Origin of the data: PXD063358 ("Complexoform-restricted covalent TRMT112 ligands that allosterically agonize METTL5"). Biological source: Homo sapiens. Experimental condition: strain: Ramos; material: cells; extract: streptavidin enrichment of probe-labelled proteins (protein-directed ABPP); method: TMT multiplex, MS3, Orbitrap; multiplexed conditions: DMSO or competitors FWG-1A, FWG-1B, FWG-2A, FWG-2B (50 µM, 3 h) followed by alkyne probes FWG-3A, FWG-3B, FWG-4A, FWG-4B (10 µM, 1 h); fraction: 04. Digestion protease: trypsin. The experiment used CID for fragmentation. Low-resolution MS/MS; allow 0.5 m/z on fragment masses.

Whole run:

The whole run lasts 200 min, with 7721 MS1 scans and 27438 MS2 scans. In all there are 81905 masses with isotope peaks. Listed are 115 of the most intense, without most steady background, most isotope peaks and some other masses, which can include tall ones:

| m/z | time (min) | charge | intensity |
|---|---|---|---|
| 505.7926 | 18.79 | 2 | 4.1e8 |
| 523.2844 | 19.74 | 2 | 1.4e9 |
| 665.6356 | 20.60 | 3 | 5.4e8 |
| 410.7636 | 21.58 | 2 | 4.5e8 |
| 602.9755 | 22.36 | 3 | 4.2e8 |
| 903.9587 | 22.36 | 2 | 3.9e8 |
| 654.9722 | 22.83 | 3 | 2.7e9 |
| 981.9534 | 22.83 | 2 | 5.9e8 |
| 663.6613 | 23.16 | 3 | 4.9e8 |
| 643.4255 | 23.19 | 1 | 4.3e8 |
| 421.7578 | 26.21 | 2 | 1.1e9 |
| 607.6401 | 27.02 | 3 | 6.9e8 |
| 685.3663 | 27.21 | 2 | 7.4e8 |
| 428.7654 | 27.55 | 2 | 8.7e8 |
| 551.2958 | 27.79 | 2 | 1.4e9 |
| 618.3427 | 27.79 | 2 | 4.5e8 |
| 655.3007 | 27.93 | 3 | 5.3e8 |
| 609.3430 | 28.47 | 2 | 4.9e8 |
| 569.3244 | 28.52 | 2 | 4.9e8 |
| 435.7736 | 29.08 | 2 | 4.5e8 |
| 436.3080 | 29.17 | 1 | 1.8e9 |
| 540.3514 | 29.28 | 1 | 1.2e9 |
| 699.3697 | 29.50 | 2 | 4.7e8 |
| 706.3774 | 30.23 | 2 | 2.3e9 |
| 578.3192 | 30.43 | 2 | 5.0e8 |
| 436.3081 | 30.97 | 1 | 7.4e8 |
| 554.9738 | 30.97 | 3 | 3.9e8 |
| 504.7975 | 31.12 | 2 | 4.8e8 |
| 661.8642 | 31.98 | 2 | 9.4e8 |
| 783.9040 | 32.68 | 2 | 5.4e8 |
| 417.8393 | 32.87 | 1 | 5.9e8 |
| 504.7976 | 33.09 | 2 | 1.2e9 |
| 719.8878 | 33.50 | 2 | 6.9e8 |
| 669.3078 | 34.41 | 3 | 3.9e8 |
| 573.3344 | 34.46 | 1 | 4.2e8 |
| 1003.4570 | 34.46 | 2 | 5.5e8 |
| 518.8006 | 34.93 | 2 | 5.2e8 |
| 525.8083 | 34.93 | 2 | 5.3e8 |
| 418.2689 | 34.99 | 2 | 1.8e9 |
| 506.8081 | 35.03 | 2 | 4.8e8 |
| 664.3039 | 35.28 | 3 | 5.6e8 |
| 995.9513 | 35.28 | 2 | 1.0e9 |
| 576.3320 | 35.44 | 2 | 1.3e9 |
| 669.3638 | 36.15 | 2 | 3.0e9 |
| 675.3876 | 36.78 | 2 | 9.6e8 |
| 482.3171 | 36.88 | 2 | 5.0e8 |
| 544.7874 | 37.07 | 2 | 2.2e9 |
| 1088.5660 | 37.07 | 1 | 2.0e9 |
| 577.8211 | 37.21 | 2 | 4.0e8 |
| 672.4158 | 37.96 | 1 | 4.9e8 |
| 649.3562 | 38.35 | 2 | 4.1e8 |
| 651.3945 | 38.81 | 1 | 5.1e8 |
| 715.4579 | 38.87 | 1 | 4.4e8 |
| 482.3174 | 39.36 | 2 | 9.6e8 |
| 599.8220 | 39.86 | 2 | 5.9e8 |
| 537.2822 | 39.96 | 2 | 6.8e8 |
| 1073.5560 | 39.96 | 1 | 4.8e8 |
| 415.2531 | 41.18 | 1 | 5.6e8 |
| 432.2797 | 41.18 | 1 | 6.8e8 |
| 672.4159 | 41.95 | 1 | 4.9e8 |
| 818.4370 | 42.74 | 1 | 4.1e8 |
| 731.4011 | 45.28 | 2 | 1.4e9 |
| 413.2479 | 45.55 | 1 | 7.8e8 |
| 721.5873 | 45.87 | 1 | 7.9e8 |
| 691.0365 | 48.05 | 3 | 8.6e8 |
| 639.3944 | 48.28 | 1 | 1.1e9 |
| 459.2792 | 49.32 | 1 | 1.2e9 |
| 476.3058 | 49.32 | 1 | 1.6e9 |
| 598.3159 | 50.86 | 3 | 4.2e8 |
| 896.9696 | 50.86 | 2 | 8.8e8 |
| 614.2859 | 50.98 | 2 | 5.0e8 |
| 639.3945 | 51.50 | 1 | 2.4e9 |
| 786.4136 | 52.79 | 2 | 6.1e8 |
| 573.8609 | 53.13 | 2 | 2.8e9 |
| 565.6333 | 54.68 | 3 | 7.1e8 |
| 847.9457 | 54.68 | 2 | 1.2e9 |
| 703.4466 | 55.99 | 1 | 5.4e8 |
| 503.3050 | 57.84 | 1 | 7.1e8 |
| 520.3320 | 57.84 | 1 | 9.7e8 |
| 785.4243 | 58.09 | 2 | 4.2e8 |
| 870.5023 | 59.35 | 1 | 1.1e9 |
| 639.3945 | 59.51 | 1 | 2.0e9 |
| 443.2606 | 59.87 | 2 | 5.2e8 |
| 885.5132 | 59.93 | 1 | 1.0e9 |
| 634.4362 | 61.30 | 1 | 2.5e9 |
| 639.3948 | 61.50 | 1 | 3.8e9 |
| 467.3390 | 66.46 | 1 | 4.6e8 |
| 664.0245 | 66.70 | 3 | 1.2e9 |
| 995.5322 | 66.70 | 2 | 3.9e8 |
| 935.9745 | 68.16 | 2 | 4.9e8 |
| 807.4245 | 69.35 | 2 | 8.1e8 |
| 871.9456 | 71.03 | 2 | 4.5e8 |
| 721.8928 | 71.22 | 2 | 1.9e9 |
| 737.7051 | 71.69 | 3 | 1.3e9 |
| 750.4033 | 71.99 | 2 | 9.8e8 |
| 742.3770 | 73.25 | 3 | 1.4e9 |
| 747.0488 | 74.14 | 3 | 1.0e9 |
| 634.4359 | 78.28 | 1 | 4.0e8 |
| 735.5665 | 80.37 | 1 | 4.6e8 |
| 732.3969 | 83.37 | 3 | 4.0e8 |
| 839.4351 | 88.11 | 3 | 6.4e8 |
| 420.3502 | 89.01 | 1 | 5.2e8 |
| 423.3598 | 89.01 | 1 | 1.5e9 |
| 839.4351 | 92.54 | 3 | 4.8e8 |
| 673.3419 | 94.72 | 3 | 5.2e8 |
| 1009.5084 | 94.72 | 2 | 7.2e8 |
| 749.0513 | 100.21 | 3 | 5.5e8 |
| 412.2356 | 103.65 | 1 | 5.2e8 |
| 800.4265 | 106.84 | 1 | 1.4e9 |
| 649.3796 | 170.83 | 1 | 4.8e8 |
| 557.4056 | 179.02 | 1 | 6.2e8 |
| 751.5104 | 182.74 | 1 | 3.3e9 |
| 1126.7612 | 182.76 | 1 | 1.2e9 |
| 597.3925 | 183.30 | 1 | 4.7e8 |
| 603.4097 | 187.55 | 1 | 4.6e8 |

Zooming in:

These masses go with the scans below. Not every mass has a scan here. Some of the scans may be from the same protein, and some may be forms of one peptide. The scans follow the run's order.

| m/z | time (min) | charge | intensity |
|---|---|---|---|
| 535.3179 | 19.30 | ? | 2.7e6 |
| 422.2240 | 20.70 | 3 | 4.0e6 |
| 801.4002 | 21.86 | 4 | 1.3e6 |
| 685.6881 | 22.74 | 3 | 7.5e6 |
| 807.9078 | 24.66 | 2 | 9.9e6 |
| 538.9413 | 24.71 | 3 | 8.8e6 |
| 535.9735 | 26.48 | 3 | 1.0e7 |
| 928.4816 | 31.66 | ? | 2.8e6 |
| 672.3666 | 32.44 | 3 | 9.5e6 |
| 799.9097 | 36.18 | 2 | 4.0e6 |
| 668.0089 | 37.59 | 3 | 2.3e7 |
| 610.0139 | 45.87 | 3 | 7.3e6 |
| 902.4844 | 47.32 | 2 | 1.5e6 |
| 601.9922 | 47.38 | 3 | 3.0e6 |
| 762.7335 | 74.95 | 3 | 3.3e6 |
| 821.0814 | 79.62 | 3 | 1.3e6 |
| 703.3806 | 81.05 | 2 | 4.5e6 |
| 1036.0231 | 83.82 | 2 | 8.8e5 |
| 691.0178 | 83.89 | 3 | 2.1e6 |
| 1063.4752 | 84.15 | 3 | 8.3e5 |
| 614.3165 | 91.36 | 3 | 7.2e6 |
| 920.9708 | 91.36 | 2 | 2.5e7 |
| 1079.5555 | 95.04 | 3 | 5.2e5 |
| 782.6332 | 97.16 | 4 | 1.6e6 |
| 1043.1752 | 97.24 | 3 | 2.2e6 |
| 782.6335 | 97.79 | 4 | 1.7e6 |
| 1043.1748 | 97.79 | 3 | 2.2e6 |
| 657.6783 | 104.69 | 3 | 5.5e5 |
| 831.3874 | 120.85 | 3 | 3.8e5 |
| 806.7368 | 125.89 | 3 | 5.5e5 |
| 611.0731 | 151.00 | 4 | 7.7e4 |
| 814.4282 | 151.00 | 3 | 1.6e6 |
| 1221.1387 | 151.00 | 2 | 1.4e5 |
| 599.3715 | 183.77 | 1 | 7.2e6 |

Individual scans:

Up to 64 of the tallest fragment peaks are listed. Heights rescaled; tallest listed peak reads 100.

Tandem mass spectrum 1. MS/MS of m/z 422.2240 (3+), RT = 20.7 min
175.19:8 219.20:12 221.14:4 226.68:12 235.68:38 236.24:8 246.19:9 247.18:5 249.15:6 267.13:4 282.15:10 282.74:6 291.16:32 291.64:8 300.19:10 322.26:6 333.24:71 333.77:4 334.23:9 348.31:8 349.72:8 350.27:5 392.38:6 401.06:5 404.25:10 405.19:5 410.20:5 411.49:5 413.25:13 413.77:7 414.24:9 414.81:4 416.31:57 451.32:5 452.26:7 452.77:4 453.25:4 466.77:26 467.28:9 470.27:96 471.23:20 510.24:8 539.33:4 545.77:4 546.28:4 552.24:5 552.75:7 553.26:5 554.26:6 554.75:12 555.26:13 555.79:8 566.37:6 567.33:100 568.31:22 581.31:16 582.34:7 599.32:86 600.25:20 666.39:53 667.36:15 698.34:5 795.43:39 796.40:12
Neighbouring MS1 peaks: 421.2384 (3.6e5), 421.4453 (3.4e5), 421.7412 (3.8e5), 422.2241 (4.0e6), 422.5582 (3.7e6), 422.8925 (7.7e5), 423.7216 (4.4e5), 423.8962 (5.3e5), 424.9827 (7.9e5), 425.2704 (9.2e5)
Interpreted peaks: 567.33 b2+; 470.27 y4+; 599.32 y5+; 333.24 y3+; 416.31 p-H2O+++; 666.39 b3+; 795.43 b4+; 235.68 y4++; 466.77 b5++; 568.31 b2+ 13C; 471.23 y4+ 13C; 600.25 y5+ 13C; 581.31 y5-H2O+; 667.36 b3+ 13C; 796.40 b4+ 13C; 226.68 y4-H2O++; 300.19 y5++; 246.19 y2+; 175.19 y1+; 349.72 y6++; 510.24 b6++; 452.26 y4-H2O+; 582.34 y5-H2O+ 13C; 698.34 y6+; 539.33 a2+; 545.77 b7++
First choice: (tmtpro)-DFVEHSAR, probability 0.99
Source protein: Phosphoenolpyruvate carboxykinase [GTP], mitochondrial (PCK2, Q16822)

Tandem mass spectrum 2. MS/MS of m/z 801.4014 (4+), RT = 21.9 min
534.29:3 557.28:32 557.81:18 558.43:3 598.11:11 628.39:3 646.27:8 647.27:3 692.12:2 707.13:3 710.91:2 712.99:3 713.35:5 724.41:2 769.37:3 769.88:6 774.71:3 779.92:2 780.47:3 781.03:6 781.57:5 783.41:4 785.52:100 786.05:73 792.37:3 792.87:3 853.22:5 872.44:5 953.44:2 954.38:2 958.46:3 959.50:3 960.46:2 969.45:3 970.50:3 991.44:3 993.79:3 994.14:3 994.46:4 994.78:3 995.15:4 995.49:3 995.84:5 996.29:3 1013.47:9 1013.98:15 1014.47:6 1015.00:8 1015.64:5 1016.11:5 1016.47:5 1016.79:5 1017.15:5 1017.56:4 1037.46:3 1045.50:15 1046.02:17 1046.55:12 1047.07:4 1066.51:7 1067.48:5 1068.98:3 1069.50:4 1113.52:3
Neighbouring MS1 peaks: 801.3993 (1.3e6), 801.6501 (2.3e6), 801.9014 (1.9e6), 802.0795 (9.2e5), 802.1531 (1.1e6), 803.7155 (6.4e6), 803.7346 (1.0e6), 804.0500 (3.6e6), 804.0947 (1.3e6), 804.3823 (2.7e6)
Interpreted peaks: 557.28 b7++; 1045.50 y19++; 598.11 b13+++; 646.27 y6+; 1066.51 y10+; 1067.48 y10+ 13C; 872.44 y8+; 969.45 y9+; 1113.52 b7+; 647.27 y6+ 13C; 970.50 y9+ 13C
First choice: (tmtpro)-SPRPQQDPARPQEPTM(ox)PPPETPSEGR, probability 0.80
Source protein: Protein PML (PML, P29590), if the peptide is right

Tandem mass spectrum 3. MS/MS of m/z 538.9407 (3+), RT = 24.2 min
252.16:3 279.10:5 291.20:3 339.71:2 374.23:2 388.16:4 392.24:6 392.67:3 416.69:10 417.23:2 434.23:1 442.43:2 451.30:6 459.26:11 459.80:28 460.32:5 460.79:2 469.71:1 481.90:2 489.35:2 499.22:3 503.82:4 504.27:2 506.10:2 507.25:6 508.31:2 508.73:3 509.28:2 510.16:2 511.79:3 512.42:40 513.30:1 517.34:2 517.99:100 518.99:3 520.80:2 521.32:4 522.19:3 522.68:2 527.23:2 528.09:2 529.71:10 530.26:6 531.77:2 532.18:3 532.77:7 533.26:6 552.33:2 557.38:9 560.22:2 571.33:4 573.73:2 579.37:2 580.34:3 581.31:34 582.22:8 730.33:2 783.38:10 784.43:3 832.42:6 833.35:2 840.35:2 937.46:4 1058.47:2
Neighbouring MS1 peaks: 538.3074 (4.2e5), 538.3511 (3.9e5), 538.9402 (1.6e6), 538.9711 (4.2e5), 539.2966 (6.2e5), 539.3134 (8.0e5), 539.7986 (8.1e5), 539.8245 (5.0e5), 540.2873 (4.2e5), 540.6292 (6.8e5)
Interpreted peaks: 517.99 y10++; 581.31 b2+; 529.71 b7++; 416.69 b5++; 783.38 y7+; 557.38 y5+; 582.22 b2+ 13C; 832.42 b5+; 392.24 y7++; 937.46 y9+; 784.43 y7+ 13C; 1058.47 b7+; 840.35 y8+; 833.35 b5+ 13C
First choice: (tmtpro)-EM(ox)PPGPEPPTSR, probability 0.99
Source protein: Docking protein 3 (DOK3, Q7L591)

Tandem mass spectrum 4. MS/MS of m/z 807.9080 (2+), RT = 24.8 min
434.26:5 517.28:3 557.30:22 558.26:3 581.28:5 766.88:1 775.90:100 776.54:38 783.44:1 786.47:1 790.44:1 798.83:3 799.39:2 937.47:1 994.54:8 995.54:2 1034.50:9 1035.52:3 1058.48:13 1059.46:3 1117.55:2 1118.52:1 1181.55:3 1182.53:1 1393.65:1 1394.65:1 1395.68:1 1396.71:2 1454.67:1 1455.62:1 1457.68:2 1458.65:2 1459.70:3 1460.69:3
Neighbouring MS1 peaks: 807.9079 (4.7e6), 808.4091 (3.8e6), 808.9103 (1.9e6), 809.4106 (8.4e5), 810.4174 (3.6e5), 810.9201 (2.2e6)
Same neutral mass as scan 3, at another charge. Shared peaks include that scan's b2+, b7+ and y5+.
Interpreted peaks: 557.30 y5+; 1058.48 b7+; 1034.50 y10+; 434.26 b1+; 581.28 b2+; 798.83 p-H2O++; 1059.46 b7+ 13C; 558.26 y5+ 13C; 1181.55 y11+; 1035.52 y10+ 13C; 1182.53 y11+ 13C
First choice: (tmtpro)-EM(ox)PPGPEPPTSR, probability 0.90
Source protein: Docking protein 3 (DOK3, Q7L591)

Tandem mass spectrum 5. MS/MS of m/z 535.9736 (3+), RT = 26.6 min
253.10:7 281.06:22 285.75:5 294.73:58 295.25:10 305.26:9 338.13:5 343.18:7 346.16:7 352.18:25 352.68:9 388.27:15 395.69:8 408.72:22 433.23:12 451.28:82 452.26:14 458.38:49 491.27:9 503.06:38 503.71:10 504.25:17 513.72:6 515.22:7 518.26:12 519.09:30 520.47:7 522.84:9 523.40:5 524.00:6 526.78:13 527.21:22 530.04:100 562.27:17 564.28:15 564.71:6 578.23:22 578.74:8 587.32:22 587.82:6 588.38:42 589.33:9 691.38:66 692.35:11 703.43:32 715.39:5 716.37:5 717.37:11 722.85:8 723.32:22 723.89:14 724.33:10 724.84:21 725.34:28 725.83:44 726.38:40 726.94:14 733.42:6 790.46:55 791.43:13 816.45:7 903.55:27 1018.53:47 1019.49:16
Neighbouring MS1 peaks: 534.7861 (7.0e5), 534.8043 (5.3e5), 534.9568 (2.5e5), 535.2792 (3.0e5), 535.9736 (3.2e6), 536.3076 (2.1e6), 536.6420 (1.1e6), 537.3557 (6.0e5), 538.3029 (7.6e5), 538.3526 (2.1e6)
Interpreted peaks: 530.04 p-H2O+++; 451.28 y1+; 691.38 b3+; 294.73 y2++; 790.46 b4+; 458.38 y5++; 1018.53 b6+; 588.38 y2+; 703.43 y3+; 903.55 b5+; 352.18 y3++; 578.23 b7++ or y7-H2O++; 408.72 y4++; 587.32 y7++; 562.27 b2+; 1019.49 b6+ 13C; 791.43 b4+ 13C; 433.23 b1+ or y1-H2O+; 692.35 b3+ 13C; 522.84 y6++; 589.33 y2+ 13C; 395.69 b4++; 816.45 y4+; 346.16 b3++
First choice: (tmtpro)-QEEVIDHK(tmtpro), probability 0.99
Source protein: Protein CBFA2T3 (CBFA2T3, O75081)

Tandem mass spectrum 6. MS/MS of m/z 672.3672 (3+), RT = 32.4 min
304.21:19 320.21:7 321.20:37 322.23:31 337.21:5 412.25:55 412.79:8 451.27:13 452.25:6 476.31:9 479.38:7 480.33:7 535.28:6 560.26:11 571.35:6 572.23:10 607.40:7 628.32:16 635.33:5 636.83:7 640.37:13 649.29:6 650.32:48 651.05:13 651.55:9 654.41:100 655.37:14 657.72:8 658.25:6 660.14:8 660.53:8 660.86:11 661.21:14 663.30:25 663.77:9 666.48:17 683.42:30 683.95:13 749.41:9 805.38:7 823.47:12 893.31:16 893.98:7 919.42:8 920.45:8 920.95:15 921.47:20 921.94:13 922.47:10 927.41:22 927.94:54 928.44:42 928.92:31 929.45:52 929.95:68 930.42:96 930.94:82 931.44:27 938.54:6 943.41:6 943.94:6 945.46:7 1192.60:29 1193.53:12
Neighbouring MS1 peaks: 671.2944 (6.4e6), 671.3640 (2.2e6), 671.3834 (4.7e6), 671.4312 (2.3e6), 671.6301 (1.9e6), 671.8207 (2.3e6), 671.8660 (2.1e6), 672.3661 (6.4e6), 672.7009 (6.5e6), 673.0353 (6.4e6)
Interpreted peaks: 412.25 y4++; 650.32 b3+; 683.42 y9++; 1192.60 b8+; 304.21 y2++; 666.48 p-H2O+++; 920.95 b11++; 640.37 b9++; 1193.53 b8+ 13C; 823.47 y4+; 749.41 b4+; 920.45 y5-H2O+; 607.40 y2+; 938.54 y5+; 535.28 b2+
First choice: (tmtpro)-TEDVNTLDSEK(tmtpro)R, probability 0.99
Source protein: Serine/threonine-protein phosphatase 6 regulatory ankyrin repeat subunit B (ANKRD44, Q8N8A2)

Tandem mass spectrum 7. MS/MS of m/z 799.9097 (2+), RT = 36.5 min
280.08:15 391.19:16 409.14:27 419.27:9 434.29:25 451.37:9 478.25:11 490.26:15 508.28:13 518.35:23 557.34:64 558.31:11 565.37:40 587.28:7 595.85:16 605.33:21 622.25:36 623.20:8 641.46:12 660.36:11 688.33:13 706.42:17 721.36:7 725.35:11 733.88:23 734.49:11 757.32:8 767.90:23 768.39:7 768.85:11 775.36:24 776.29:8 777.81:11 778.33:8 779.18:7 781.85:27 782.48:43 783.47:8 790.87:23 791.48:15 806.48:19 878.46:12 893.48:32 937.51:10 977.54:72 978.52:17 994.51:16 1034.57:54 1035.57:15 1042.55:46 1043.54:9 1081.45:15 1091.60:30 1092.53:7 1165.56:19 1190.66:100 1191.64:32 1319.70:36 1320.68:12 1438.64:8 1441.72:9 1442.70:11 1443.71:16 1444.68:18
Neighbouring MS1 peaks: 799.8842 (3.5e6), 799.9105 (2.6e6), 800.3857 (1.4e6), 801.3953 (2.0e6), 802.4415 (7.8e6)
Against scan 3, this peptide measures about 16.00 Da lighter. Recurring here: that scan's y5+ and y9+. Shifted by that mass: scan 3's b2+ to 565.37, b7+ to 1042.55.
Interpreted peaks: 557.34 y5+; 1034.57 y10+; 1042.55 b7+; 565.37 b2+; 1319.70 b10-H2O+; 434.29 b1+; 790.87 p-H2O++; 1165.56 y11+; 1035.57 y10+ 13C; 1320.68 b10-H2O+ 13C; 558.31 y5+ 13C; 937.51 y9+; 1043.54 b7+ 13C
First choice: (tmtpro)-EMPPGPEPPTSR, probability 0.90
Source protein: Docking protein 3 (DOK3, Q7L591)

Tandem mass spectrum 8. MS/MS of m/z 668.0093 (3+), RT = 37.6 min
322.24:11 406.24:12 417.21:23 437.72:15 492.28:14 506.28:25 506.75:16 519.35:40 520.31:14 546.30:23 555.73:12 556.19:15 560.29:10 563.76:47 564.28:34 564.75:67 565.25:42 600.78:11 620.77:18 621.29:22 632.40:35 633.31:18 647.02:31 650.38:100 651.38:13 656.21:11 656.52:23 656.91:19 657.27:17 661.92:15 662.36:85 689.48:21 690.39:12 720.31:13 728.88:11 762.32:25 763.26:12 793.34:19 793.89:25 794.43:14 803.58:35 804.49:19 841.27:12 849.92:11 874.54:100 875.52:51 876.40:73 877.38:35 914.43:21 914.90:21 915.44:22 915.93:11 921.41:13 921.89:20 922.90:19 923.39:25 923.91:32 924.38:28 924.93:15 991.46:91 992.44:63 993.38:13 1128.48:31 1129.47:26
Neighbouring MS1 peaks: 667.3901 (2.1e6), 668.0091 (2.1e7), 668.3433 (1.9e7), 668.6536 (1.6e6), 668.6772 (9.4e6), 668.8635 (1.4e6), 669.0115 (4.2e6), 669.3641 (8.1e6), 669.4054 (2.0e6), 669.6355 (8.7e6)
Interpreted peaks: 874.54 b6+; 991.46 y8+; 662.36 p-H2O+++; 876.40 y7+; 564.75 y9++; 992.44 y8+ 13C; 875.52 b6+ 13C; 563.76 b8++; 519.35 b2+; 632.40 b3+; 877.38 y7+ 13C; 803.58 b5+; 1128.48 y9+; 1129.47 y9+ 13C; 793.89 b12++; 506.28 b7++; 762.32 y6+; 417.21 y3+; 546.30 y4+; 621.29 b9++; 914.43 b14++; 689.48 b4+; 804.49 b5+ 13C; 633.31 b3+ 13C; 657.27 y11++ or y5-H2O+; 520.31 b2+ 13C; 406.24 b1+; 763.26 y6+ 13C; 690.39 b4+ 13C; 849.92 b13++; 728.88 b11++
First choice: (tmtpro)-TILGNAHDNSEELER, probability 0.99
Source protein: Serine/threonine-protein phosphatase 6 regulatory ankyrin repeat subunit B (ANKRD44, Q8N8A2)

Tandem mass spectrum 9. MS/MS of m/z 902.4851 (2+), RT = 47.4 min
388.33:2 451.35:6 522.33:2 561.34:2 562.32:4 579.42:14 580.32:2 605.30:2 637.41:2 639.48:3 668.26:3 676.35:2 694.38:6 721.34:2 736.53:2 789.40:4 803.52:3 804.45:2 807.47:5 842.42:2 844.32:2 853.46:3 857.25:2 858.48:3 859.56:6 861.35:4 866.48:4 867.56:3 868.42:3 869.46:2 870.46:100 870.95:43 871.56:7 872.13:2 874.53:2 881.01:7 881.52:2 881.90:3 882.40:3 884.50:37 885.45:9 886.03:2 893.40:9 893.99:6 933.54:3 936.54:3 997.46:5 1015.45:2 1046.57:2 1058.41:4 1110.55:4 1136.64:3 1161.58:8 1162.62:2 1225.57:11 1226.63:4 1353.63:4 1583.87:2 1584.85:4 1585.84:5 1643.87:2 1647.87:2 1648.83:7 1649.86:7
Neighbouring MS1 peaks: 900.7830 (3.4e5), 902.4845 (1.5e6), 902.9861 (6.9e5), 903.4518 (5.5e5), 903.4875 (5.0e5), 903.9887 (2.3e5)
Interpreted peaks: 579.42 y2+; 1225.57 b8+; 893.40 p-H2O++; 451.35 y1+; 694.38 y3+; 997.46 b6+; 807.47 y4+; 562.32 y2-NH3+; 789.40 y4-H2O+; 1226.63 b8+ 13C; 1353.63 b9+; 1110.55 b7+; 936.54 y5+; 868.42 b5+; 1136.64 y7+; 668.26 b3+; 580.32 y2+ 13C; 676.35 y3-H2O+; 561.34 y2-H2O+
First choice: (tmtpro)-SM(ox)ESIEIDQK(tmtpro), probability 0.99
Source protein: Dual specificity mitogen-activated protein kinase kinase 7 (MAP2K7, O14733)

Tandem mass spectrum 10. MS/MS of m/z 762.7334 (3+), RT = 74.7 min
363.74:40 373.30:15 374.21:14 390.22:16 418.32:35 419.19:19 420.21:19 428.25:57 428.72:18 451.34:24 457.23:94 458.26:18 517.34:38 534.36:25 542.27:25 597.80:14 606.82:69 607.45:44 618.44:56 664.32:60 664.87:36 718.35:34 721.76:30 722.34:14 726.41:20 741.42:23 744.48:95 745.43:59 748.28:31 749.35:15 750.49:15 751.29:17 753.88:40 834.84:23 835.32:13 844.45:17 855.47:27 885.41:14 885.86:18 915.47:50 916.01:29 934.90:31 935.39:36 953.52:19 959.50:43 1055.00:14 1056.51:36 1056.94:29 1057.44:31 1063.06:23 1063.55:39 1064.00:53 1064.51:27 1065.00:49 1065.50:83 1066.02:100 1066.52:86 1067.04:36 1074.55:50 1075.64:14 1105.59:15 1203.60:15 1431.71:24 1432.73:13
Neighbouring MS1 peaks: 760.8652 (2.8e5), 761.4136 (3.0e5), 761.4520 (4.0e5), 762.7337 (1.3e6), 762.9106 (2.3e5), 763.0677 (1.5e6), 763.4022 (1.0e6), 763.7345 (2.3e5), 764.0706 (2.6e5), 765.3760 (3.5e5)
Interpreted peaks: 457.23 y4+; 606.82 y10++; 664.32 y11++; 428.25 y7++; 618.44 b3+; 1074.55 b7+; 915.47 b13++; 959.50 b6+; 363.74 y6++; 517.34 b2+; 935.39 y16++; 418.32 b1+; 721.76 y12++; 1056.94 b16++; 855.47 y7+; 542.27 y9++; 1431.71 b10+; 834.84 y14++; 726.41 y6+; 885.86 y15++; 458.26 y4+ 13C; 844.45 b5+; 390.22 a1+; 1203.60 b8+; 597.80 y10-H2O++; 1075.64 b7+ 13C; 1432.73 b10+ 13C
First choice: (tmtpro)-LVTPEDDELDELRPGQR, probability 0.99
Source protein: Protein VAC14 homolog (VAC14, Q08AM6)

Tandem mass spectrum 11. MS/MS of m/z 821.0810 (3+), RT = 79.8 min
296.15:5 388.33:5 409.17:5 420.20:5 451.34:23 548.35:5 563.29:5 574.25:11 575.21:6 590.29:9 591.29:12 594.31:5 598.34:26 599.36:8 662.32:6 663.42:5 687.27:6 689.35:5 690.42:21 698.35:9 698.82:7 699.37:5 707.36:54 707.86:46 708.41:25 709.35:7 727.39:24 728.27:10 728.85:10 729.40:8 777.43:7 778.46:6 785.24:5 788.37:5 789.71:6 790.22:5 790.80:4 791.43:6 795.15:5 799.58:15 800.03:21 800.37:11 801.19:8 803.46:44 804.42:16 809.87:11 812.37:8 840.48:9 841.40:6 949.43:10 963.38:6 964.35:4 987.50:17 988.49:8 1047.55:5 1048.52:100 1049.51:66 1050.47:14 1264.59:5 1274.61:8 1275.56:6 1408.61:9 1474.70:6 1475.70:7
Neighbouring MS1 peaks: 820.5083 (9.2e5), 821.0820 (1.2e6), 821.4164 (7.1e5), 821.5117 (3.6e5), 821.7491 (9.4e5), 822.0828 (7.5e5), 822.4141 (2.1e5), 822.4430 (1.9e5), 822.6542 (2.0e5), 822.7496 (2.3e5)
Interpreted peaks: 1048.52 b7+; 1049.51 b7+ 13C; 707.36 y9++; 598.34 y2+; 727.39 y3+; 451.34 y1+; 987.50 y5+; 949.43 b6+; 728.85 b11-H2O++; 728.27 y3+ 13C; 698.35 y9-H2O++; 840.48 y4+; 599.36 y2+ 13C; 1274.61 b9+; 988.49 y5+ 13C; 1475.70 b11+ 13C; 1474.70 b11+; 662.32 b3+; 1275.56 b9+ 13C; 594.31 y7++
First choice: (tmtpro)-EVEGDDVPESIM(ox)LEM(ox)K(tmtpro), probability 0.99
Source protein: Heterogeneous nuclear ribonucleoprotein U-like protein 2 (HNRNPUL2, Q1KMD3)

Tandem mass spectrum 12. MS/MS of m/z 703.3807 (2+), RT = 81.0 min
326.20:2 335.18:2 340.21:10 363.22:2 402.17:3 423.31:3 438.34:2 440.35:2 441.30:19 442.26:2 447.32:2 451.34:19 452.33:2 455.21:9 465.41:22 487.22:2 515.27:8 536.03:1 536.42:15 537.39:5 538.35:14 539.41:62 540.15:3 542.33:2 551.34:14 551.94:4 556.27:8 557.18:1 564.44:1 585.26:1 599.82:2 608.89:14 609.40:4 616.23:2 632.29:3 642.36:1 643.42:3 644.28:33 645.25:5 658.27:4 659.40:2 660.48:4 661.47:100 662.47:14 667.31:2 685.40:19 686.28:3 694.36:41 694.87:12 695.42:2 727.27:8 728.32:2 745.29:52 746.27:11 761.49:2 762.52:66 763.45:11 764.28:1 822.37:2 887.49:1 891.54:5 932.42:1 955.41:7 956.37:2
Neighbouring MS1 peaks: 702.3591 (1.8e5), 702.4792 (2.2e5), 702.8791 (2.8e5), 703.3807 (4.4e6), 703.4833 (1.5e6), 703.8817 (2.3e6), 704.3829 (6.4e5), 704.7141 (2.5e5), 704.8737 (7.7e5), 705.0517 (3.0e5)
Interpreted peaks: 661.47 y3+; 762.52 y4+; 745.29 b6+; 694.36 p-H2O++; 644.28 b5+; 451.34 y1+; 551.34 y7++; 608.89 y8++; 662.47 y3+ 13C; 763.45 y4+ 13C; 746.27 b6+ 13C; 727.27 b6-H2O+; 515.27 b4+; 955.41 b8+; 645.25 b5+ 13C; 891.54 y5+; 402.17 b3+; 643.42 y3-H2O+; 956.37 b8+ 13C; 452.33 y1+ 13C; 728.32 b6-H2O+ 13C; 564.44 y2+
First choice: (ac)-M(ox)DPLETPIK(tmtpro), probability 0.99
Source protein: Docking protein 3 (DOK3, Q7L591)

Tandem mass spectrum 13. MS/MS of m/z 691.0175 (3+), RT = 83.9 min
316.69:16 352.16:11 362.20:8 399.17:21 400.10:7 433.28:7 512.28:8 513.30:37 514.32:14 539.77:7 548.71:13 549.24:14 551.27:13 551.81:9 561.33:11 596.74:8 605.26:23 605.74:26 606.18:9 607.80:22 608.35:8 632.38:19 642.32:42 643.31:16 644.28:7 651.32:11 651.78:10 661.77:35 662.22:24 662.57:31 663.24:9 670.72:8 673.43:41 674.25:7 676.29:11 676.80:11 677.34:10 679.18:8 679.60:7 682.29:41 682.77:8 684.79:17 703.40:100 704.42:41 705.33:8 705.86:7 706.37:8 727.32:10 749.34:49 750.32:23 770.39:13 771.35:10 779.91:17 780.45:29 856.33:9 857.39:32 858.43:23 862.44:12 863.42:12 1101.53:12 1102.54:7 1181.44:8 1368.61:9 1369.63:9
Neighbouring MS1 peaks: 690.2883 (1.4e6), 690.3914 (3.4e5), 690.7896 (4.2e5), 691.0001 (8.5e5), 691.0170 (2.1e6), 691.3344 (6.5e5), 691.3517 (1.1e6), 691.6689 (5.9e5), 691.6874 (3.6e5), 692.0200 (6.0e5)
Interpreted peaks: 703.40 b4+; 642.32 y5+; 704.42 b4+ 13C; 513.30 y4+; 857.39 y7+; 607.80 b9++; 632.38 b3+; 779.91 b12++; 684.79 y12++; 643.31 y5+ 13C; 514.32 y4+ 13C; 551.27 b8++; 770.39 y6+; 1101.53 b8+; 651.32 b10++; 561.33 b2+; 1368.61 y12+; 1369.63 y12+ 13C; 433.28 b1+; 1102.54 b8+ 13C
First choice: (tmtpro)-QQAAPDADLSQEPHLF, probability 0.99
Source protein: Fanconi anemia group A protein (FANCA, O15360)

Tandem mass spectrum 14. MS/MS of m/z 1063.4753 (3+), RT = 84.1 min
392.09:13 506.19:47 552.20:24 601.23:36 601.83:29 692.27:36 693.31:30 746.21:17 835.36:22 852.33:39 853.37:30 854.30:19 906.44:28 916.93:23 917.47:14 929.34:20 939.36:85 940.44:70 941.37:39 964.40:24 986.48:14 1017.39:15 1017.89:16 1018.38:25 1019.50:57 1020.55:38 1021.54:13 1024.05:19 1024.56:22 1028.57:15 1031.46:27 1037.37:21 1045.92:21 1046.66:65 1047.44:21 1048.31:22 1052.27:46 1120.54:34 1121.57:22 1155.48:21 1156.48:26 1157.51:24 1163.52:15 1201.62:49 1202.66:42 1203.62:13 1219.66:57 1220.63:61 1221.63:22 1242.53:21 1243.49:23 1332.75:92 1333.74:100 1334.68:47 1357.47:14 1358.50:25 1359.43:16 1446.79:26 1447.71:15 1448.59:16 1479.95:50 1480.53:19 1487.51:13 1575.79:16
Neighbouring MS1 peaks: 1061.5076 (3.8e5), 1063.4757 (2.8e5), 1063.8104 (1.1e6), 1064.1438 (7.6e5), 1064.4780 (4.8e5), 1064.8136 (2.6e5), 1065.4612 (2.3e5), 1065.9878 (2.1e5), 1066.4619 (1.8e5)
Interpreted peaks: 1332.75 b10+; 939.36 y7+; 1019.50 b7+; 1219.66 b9+; 1201.62 b9-H2O+; 506.19 y4+; 1052.27 b17-H2O++; 1202.66 b9-H2O+ 13C; 852.33 y6+; 1020.55 b7+ 13C; 692.27 y5+; 1120.54 b8+; 906.44 b6+; 1446.79 b11+; 916.93 b14++; 835.36 b5+; 1121.57 b8+ 13C; 1155.48 y9+; 1242.53 y10+; 929.34 y15++; 1017.89 b16++; 1447.71 b11+ 13C; 1357.47 y11+; 392.09 y3+
First choice: (tmtpro)-QASEDALTVINQQEDSSESC(cam)WNC(cam)GR, probability 0.99
Source protein: Protein CBFA2T3 (CBFA2T3, O75081)

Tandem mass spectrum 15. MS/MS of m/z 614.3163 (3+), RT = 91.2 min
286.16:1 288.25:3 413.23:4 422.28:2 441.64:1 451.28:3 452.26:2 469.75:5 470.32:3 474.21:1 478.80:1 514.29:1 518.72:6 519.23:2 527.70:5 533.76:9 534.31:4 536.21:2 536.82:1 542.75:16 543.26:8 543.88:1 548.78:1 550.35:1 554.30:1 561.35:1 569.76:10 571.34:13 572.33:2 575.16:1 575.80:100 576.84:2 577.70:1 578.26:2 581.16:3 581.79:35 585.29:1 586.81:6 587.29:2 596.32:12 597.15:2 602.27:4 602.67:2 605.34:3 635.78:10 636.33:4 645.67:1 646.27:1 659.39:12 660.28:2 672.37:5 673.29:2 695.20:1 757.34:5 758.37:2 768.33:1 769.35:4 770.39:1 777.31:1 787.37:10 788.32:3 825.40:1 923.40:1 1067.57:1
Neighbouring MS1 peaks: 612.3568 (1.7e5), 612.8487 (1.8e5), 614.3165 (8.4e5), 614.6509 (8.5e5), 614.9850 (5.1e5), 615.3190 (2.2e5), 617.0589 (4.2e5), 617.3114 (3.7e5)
Interpreted peaks: 581.79 p-H3PO4+++; 542.75 y10++; 571.34 y5+; 659.39 b4-H3PO4+; 787.37 y7+; 635.78 b9++; 533.76 y10-H2O++; 518.72 b7-H2O++; 586.81 b9-H3PO4++; 757.34 b4+; 672.37 y6+; 527.70 b7++; 769.35 y7-H2O+; 288.25 y2+; 788.32 y7+ 13C; 572.33 y5+ 13C; 660.28 b4-H3PO4+ 13C; 536.21 b8-H3PO4++; 758.37 b4+ 13C; 673.29 y6+ 13C; 770.39 y7-H2O+ 13C
First choice: (tmtpro)-ATS(ph)LPSLDTPGELR, probability 0.60 or (tmtpro)-AT(ph)SLPSLDTPGELR, probability 0.30
Source protein: Docking protein 3 (DOK3, Q7L591)

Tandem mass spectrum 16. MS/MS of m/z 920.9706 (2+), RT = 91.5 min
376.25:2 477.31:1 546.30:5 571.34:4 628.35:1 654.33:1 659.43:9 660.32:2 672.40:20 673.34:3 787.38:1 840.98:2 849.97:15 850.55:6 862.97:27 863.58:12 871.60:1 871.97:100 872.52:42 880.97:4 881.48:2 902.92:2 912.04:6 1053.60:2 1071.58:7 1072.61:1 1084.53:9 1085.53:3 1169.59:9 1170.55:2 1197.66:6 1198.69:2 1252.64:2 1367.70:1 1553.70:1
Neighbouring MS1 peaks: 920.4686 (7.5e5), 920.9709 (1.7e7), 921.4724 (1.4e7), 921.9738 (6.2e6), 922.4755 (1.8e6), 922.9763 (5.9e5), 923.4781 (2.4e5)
Interpreted peaks: 871.97 p-H3PO4++; 672.40 y6+; 1084.53 y10+; 1169.59 b8+; 659.43 b4-H3PO4+; 1071.58 b8-H3PO4+; 1197.66 y11+; 912.04 p-H2O++; 546.30 b3-H3PO4+; 571.34 y5+; 673.34 y6+ 13C; 1085.53 y10+ 13C; 1170.55 b8+ 13C; 1198.69 y11+ 13C; 376.25 b1+; 660.32 b4-H3PO4+ 13C; 1252.64 b9-H2O+; 1072.61 b8-H3PO4+ 13C; 477.31 b2+; 654.33 y6-H2O+
First choice: (tmtpro)-ATS(ph)LPSLDTPGELR, probability 0.95
Source protein: Docking protein 3 (DOK3, Q7L591)

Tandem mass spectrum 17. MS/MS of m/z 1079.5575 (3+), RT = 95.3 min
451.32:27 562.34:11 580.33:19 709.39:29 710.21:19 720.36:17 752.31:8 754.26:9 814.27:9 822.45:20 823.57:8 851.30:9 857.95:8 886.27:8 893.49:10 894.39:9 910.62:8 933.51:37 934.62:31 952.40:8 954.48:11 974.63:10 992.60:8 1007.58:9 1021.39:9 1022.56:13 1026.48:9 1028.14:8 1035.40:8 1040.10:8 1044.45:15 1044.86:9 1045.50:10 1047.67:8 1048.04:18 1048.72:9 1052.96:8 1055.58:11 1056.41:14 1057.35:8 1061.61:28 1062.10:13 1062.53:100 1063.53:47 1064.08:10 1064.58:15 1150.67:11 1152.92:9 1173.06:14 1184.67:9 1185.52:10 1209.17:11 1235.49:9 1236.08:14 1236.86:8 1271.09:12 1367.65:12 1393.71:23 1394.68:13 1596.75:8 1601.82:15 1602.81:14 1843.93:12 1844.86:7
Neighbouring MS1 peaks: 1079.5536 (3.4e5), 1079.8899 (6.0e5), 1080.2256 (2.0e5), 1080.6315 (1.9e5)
Interpreted peaks: 1062.53 b7+; 1063.53 b7+ 13C; 933.51 b6+; 709.39 y3+; 451.32 y1+; 1393.71 y9+; 822.45 y4+; 580.33 y2+; 720.36 b4+; 1601.82 b12+; 1044.45 b7-H2O+ or b16++; 1602.81 b12+ 13C; 1173.06 b18++; 1394.68 y9+ 13C; 1022.56 y6+; 1843.93 b14+; 1150.67 y7+; 562.34 y2-H2O+; 893.49 y5+; 1152.92 y17++; 752.31 b11++; 823.57 y4+ 13C; 1844.86 b14+ 13C
First choice: (tmtpro)-AC(cam)IANVEPNQTVEINEQEALEEK(tmtpro), probability 0.99
Source protein: Centromere protein O (CENPO, Q9BU64)

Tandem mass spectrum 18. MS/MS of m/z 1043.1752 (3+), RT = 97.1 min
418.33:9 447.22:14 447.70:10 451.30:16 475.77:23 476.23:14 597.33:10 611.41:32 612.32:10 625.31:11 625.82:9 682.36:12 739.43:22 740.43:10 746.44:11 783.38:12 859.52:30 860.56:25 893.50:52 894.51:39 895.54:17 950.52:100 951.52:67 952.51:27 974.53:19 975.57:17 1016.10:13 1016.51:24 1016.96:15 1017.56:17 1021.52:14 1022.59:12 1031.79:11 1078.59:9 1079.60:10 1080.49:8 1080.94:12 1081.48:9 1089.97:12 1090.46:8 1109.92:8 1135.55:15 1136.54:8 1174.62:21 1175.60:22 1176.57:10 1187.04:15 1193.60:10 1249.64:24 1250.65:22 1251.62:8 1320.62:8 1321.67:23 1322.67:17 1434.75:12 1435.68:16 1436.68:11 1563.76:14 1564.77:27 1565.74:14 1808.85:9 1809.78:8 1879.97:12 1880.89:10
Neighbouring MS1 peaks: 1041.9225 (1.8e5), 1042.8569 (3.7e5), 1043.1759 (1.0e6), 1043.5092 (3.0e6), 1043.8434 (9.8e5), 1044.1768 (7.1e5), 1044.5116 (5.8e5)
Interpreted peaks: 950.52 y7+; 951.52 y7+ 13C; 893.50 y6+; 611.41 y2+; 859.52 b5+; 1564.77 y15+; 1249.64 y12+; 1016.51 b17-H2O++; 475.77 y7++; 1321.67 b9+; 739.43 y4+; 1175.60 y11-NH3+; 1250.65 y12+ 13C; 1174.62 b8+; 974.53 b6+; 1322.67 b9+ 13C; 451.30 y1+; 1021.52 y8+; 1563.76 b11+; 447.22 y6++; 1565.74 y15+ 13C; 1089.97 b19++; 1434.75 b10+; 682.36 y3+; 746.44 b4+; 625.31 y12++; 612.32 y2+ 13C; 740.43 y4+ 13C; 1176.57 y11-NH3+ 13C; 1078.59 y9+; 418.33 b1+; 1320.62 y13+
First choice: (tmtpro)-LQEALDAEM(ox)LEDEAGGGGAGPGGAC(cam)K(tmtpro), probability 0.99
Source protein: Heterogeneous nuclear ribonucleoprotein U-like protein 2 (HNRNPUL2, Q1KMD3)

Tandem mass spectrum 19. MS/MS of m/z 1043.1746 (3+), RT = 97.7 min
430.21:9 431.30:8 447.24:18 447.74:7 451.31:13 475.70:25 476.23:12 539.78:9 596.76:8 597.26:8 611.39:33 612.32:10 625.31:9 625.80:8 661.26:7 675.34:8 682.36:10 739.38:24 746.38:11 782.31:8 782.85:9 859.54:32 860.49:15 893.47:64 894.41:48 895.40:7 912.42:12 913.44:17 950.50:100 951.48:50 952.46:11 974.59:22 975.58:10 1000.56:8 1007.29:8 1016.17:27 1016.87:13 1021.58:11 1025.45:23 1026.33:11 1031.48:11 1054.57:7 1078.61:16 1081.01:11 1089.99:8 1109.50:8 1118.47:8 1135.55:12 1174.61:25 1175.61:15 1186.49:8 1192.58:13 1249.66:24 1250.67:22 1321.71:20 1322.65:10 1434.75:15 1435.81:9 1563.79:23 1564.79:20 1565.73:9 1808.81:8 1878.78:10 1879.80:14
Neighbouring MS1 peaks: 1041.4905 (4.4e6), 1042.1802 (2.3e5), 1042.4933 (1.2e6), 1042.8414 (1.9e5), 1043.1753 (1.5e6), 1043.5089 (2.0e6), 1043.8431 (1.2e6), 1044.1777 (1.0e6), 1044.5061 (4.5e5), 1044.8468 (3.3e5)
The same precursor as scan 18. The peaks in common include that scan's y6+, y6++, y7+, y7++, y8+, y9+, y12+ and y12++.
Interpreted peaks: 950.50 y7+; 893.47 y6+; 951.48 y7+ 13C; 611.39 y2+; 859.54 b5+; 475.70 y7++; 1174.61 b8+; 739.38 y4+; 1249.66 y12+; 1025.45 b17++; 1563.79 b11+; 974.59 b6+; 1250.67 y12+ 13C; 1321.71 b9+; 447.24 y6++; 1078.61 y9+; 1434.75 b10+; 860.49 b5+ 13C; 1879.80 b14+ 13C; 451.31 y1+; 1192.58 y11+; 1135.55 y10+; 746.38 b4+; 1021.58 y8+; 975.58 b6+ 13C; 1878.78 b14+; 682.36 y3+; 612.32 y2+ 13C; 1322.65 b9+ 13C; 625.31 y12++; 539.78 y9++; 1435.81 b10+ 13C; 782.85 y15++; 1089.99 b19++; 1118.47 b20++ or y10-NH3+; 596.76 y11++; 675.34 b3+
First choice: (tmtpro)-LQEALDAEM(ox)LEDEAGGGGAGPGGAC(cam)K(tmtpro), probability 0.99
Source protein: Heterogeneous nuclear ribonucleoprotein U-like protein 2 (HNRNPUL2, Q1KMD3)

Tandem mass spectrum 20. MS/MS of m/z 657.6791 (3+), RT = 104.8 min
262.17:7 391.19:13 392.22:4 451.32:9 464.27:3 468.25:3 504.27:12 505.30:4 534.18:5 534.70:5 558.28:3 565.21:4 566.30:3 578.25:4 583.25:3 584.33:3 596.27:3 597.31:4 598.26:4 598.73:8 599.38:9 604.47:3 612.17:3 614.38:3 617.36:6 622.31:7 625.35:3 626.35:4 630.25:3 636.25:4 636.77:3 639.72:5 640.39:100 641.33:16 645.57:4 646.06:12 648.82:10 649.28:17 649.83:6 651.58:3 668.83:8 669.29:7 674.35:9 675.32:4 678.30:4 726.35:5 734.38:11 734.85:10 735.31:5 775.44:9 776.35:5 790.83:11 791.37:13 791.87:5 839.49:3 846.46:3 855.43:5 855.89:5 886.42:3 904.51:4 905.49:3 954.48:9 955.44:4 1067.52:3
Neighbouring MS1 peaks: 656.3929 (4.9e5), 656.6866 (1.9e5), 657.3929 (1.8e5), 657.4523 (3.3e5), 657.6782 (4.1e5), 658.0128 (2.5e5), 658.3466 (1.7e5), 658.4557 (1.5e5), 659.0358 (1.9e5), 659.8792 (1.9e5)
Interpreted peaks: 640.39 b8-H2O++; 649.28 b8++; 391.19 y3+; 791.37 b11++; 504.27 y4+; 734.38 b10++; 674.35 y6+; 775.44 y7+; 954.48 b5+; 598.73 b7++; 668.83 b9-H2O++; 262.17 y2+; 617.36 y5+; 726.35 b3+; 776.35 y7+ 13C; 855.43 b12++; 955.44 b5+ 13C; 675.32 y6+ 13C; 505.30 y4+ 13C; 597.31 b2+; 392.22 y3+ 13C; 904.51 y8+; 839.49 b4+; 468.25 b1+; 1067.52 b6+
First choice: (tmtpro)-YEEIDLETGILESR, probability 0.99
Source protein: General transcription factor 3C polypeptide 1 (GTF3C1, Q12789)

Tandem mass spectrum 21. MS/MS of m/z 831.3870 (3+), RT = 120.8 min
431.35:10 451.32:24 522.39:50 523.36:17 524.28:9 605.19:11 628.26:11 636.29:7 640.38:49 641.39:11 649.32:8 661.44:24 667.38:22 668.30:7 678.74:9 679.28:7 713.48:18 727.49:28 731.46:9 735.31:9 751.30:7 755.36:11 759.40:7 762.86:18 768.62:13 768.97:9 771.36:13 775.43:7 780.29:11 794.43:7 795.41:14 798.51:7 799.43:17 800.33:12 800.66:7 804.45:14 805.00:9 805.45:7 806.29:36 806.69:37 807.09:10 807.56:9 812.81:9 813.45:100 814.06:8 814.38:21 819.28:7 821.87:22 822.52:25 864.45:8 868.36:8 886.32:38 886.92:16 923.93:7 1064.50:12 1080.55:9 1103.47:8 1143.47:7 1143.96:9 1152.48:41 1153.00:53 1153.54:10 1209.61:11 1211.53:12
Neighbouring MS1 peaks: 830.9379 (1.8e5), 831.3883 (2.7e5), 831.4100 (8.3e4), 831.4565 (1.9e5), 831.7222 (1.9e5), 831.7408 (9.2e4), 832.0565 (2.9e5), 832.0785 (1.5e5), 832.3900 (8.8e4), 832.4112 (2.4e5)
Interpreted peaks: 1153.00 b18++; 886.32 b13-H2O++; 821.87 b12++; 804.45 b5+; 771.36 b11++; 1209.61 b8+; 628.26 y6-H2O+; 1080.55 b7+; 1103.47 b17++; 923.93 b14++; 1143.47 b18-H2O++
First choice: (tmtpro)-AENGQFEEFGQTFGENDVIG, probability 0.60
Source protein: Heterogeneous nuclear ribonucleoprotein U-like protein 2 (HNRNPUL2, Q1KMD3), if the peptide is right

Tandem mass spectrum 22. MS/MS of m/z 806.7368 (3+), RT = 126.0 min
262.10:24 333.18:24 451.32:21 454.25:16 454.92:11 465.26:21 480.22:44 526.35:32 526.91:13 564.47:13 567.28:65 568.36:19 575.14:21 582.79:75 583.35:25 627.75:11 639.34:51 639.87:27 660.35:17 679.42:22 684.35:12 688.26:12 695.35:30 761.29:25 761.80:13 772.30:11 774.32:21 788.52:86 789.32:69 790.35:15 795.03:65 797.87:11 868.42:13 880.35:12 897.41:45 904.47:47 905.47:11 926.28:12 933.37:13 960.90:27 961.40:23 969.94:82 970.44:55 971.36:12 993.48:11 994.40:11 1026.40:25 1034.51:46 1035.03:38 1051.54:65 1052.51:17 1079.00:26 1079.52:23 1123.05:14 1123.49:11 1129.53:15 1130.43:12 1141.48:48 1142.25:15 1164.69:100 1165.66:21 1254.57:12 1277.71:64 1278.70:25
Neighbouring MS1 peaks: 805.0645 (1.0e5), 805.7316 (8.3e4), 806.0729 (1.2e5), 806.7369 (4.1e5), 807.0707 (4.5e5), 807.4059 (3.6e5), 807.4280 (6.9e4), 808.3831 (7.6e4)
Interpreted peaks: 1164.69 b7+; 969.94 b14++; 1051.54 b6+; 567.28 y5+; 1277.71 b8+; 1141.48 y10+; 904.47 b5+; 1034.51 b15-H2O++; 897.41 y8+; 480.22 y4+; 695.35 y6+; 1079.00 b16++; 1026.40 y9+; 1278.70 b8+ 13C; 761.29 b10++; 333.18 y3+; 262.10 y2+; 1165.66 b7+ 13C; 568.36 y5+ 13C; 1052.51 b6+ 13C; 660.35 b3+; 684.35 y12++; 880.35 y8-NH3+ or y15++; 1254.57 y11+; 627.75 y11++; 905.47 b5+ 13C; 1123.49 y10-H2O+
First choice: (tmtpro)-LIEDEFIIDESDQSFASR, probability 0.99
Source protein: Centromere protein C (CENPC, Q03188)

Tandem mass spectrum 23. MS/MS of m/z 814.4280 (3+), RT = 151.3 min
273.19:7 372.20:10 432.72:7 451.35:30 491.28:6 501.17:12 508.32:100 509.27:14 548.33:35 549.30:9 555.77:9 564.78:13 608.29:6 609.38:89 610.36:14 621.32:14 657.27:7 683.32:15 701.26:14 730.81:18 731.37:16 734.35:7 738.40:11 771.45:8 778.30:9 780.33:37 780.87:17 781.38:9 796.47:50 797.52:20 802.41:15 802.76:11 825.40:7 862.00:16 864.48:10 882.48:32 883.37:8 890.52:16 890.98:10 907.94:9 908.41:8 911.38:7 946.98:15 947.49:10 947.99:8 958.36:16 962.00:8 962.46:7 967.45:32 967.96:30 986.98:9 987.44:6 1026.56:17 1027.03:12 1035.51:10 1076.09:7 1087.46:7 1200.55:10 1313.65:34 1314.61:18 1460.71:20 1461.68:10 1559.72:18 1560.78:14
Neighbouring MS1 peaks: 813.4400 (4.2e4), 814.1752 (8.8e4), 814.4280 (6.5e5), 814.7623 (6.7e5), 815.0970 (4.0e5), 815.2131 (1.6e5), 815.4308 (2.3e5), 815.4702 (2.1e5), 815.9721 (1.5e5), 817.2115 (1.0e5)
Interpreted peaks: 508.32 y2+; 609.38 y3+; 780.33 b14++; 1313.65 b12+; 882.48 y6+; 967.45 b18++; 451.35 y1+; 1460.71 b13+; 1314.61 b12+ 13C; 1559.72 b14+; 730.81 b13++; 1026.56 y16-H2O++; 958.36 b9+; 862.00 y13-H2O++; 802.41 a8+; 683.32 b7-H2O+; 621.32 y9++; 701.26 b7+; 509.27 y2+ 13C; 610.36 y3+ 13C; 1560.78 b14+ 13C; 564.78 y8++; 501.17 b5+; 738.40 y4+; 1461.68 b13+ 13C; 864.48 y6-H2O+; 372.20 b4+; 1200.55 b11+; 1035.51 y16++; 907.94 b17-H2O++; 986.98 b19-H2O++; 771.45 b14-H2O++; 962.00 y15-H2O++; 883.37 y6+ 13C; 825.40 y5+; 1076.09 y17-H2O++; 657.27 b12++; 273.19 b3+; 1087.46 b10+
First choice: NSAVETVEQELLFVGSETGK(tmtpro), probability 0.99
Source protein: Probable ATP-dependent RNA helicase DDX52 (DDX52, Q9Y2R4)

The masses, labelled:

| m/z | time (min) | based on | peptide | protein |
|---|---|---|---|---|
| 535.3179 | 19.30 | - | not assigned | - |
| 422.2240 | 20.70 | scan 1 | (tmtpro)-DFVEHSAR | PCK2 |
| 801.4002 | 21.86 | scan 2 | (tmtpro)-SPRPQQDPARPQEPTM(ox)PPPETPSEGR (uncertain) | PML, if the peptide is right |
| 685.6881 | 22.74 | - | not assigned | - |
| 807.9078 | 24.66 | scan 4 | (tmtpro)-EM(ox)PPGPEPPTSR | DOK3 |
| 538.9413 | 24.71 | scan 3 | (tmtpro)-EM(ox)PPGPEPPTSR | DOK3 |
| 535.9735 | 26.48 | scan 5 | (tmtpro)-QEEVIDHK(tmtpro) | CBFA2T3 |
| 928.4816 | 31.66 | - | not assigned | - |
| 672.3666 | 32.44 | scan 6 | (tmtpro)-TEDVNTLDSEK(tmtpro)R | ANKRD44 |
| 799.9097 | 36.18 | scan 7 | (tmtpro)-EMPPGPEPPTSR | DOK3 |
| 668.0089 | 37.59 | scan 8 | (tmtpro)-TILGNAHDNSEELER | ANKRD44 |
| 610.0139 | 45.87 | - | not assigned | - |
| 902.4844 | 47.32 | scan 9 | (tmtpro)-SM(ox)ESIEIDQK(tmtpro) | MAP2K7 |
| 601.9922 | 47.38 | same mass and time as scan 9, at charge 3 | (tmtpro)-SM(ox)ESIEIDQK(tmtpro) | MAP2K7 |
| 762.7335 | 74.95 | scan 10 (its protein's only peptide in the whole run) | (tmtpro)-LVTPEDDELDELRPGQR | VAC14 (rests on one peptide) |
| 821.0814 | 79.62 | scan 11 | (tmtpro)-EVEGDDVPESIM(ox)LEM(ox)K(tmtpro) | HNRNPUL2 |
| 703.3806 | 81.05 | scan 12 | (ac)-M(ox)DPLETPIK(tmtpro) | DOK3 |
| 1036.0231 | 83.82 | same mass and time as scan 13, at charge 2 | (tmtpro)-QQAAPDADLSQEPHLF | FANCA |
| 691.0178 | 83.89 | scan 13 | (tmtpro)-QQAAPDADLSQEPHLF | FANCA |
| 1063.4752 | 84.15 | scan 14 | (tmtpro)-QASEDALTVINQQEDSSESC(cam)WNC(cam)GR | CBFA2T3 |
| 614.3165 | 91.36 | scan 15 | (tmtpro)-ATS(ph)LPSLDTPGELR (site uncertain) | DOK3 |
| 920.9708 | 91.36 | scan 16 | (tmtpro)-ATS(ph)LPSLDTPGELR | DOK3 |
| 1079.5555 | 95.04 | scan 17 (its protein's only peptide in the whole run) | (tmtpro)-AC(cam)IANVEPNQTVEINEQEALEEK(tmtpro) | CENPO (rests on one peptide) |
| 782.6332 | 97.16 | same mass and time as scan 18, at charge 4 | (tmtpro)-LQEALDAEM(ox)LEDEAGGGGAGPGGAC(cam)K(tmtpro) | HNRNPUL2 |
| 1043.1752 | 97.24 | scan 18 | (tmtpro)-LQEALDAEM(ox)LEDEAGGGGAGPGGAC(cam)K(tmtpro) | HNRNPUL2 |
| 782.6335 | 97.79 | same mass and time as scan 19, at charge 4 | (tmtpro)-LQEALDAEM(ox)LEDEAGGGGAGPGGAC(cam)K(tmtpro) | HNRNPUL2 |
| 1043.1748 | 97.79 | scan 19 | (tmtpro)-LQEALDAEM(ox)LEDEAGGGGAGPGGAC(cam)K(tmtpro) | HNRNPUL2 |
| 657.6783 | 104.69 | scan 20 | (tmtpro)-YEEIDLETGILESR | GTF3C1 |
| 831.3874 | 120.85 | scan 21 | (tmtpro)-AENGQFEEFGQTFGENDVIG (uncertain) | HNRNPUL2, if the peptide is right |
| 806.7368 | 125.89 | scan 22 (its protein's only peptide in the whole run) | (tmtpro)-LIEDEFIIDESDQSFASR | CENPC (rests on one peptide) |
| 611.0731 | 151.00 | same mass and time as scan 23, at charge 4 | NSAVETVEQELLFVGSETGK(tmtpro) | DDX52 |
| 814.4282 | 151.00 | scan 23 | NSAVETVEQELLFVGSETGK(tmtpro) | DDX52 |
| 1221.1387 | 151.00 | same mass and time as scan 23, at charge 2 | NSAVETVEQELLFVGSETGK(tmtpro) | DDX52 |
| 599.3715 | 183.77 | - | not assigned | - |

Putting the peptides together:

- Scans 3, 4, 7, 12, 15 and 16: 3 peptides of Docking protein 3 (DOK3, Q7L591). These scans cover residues 57-65 and 328-353 of its 496 residues.
- Scans 5 and 14: 2 peptides of Protein CBFA2T3 (CBFA2T3, O75081). These scans cover residues 379-386 and 537-561 of its 653 residues.
- Scans 6 and 8: 2 peptides of Serine/threonine-protein phosphatase 6 regulatory ankyrin repeat subunit B (ANKRD44, Q8N8A2). These scans cover residues 31-42 and 488-502 of its 993 residues.
- Scans 11, 18 and 19: 2 peptides of Heterogeneous nuclear ribonucleoprotein U-like protein 2 (HNRNPUL2, Q1KMD3). These scans cover residues 33-58 and 578-593 of its 747 residues. Scan 21 may belong here too.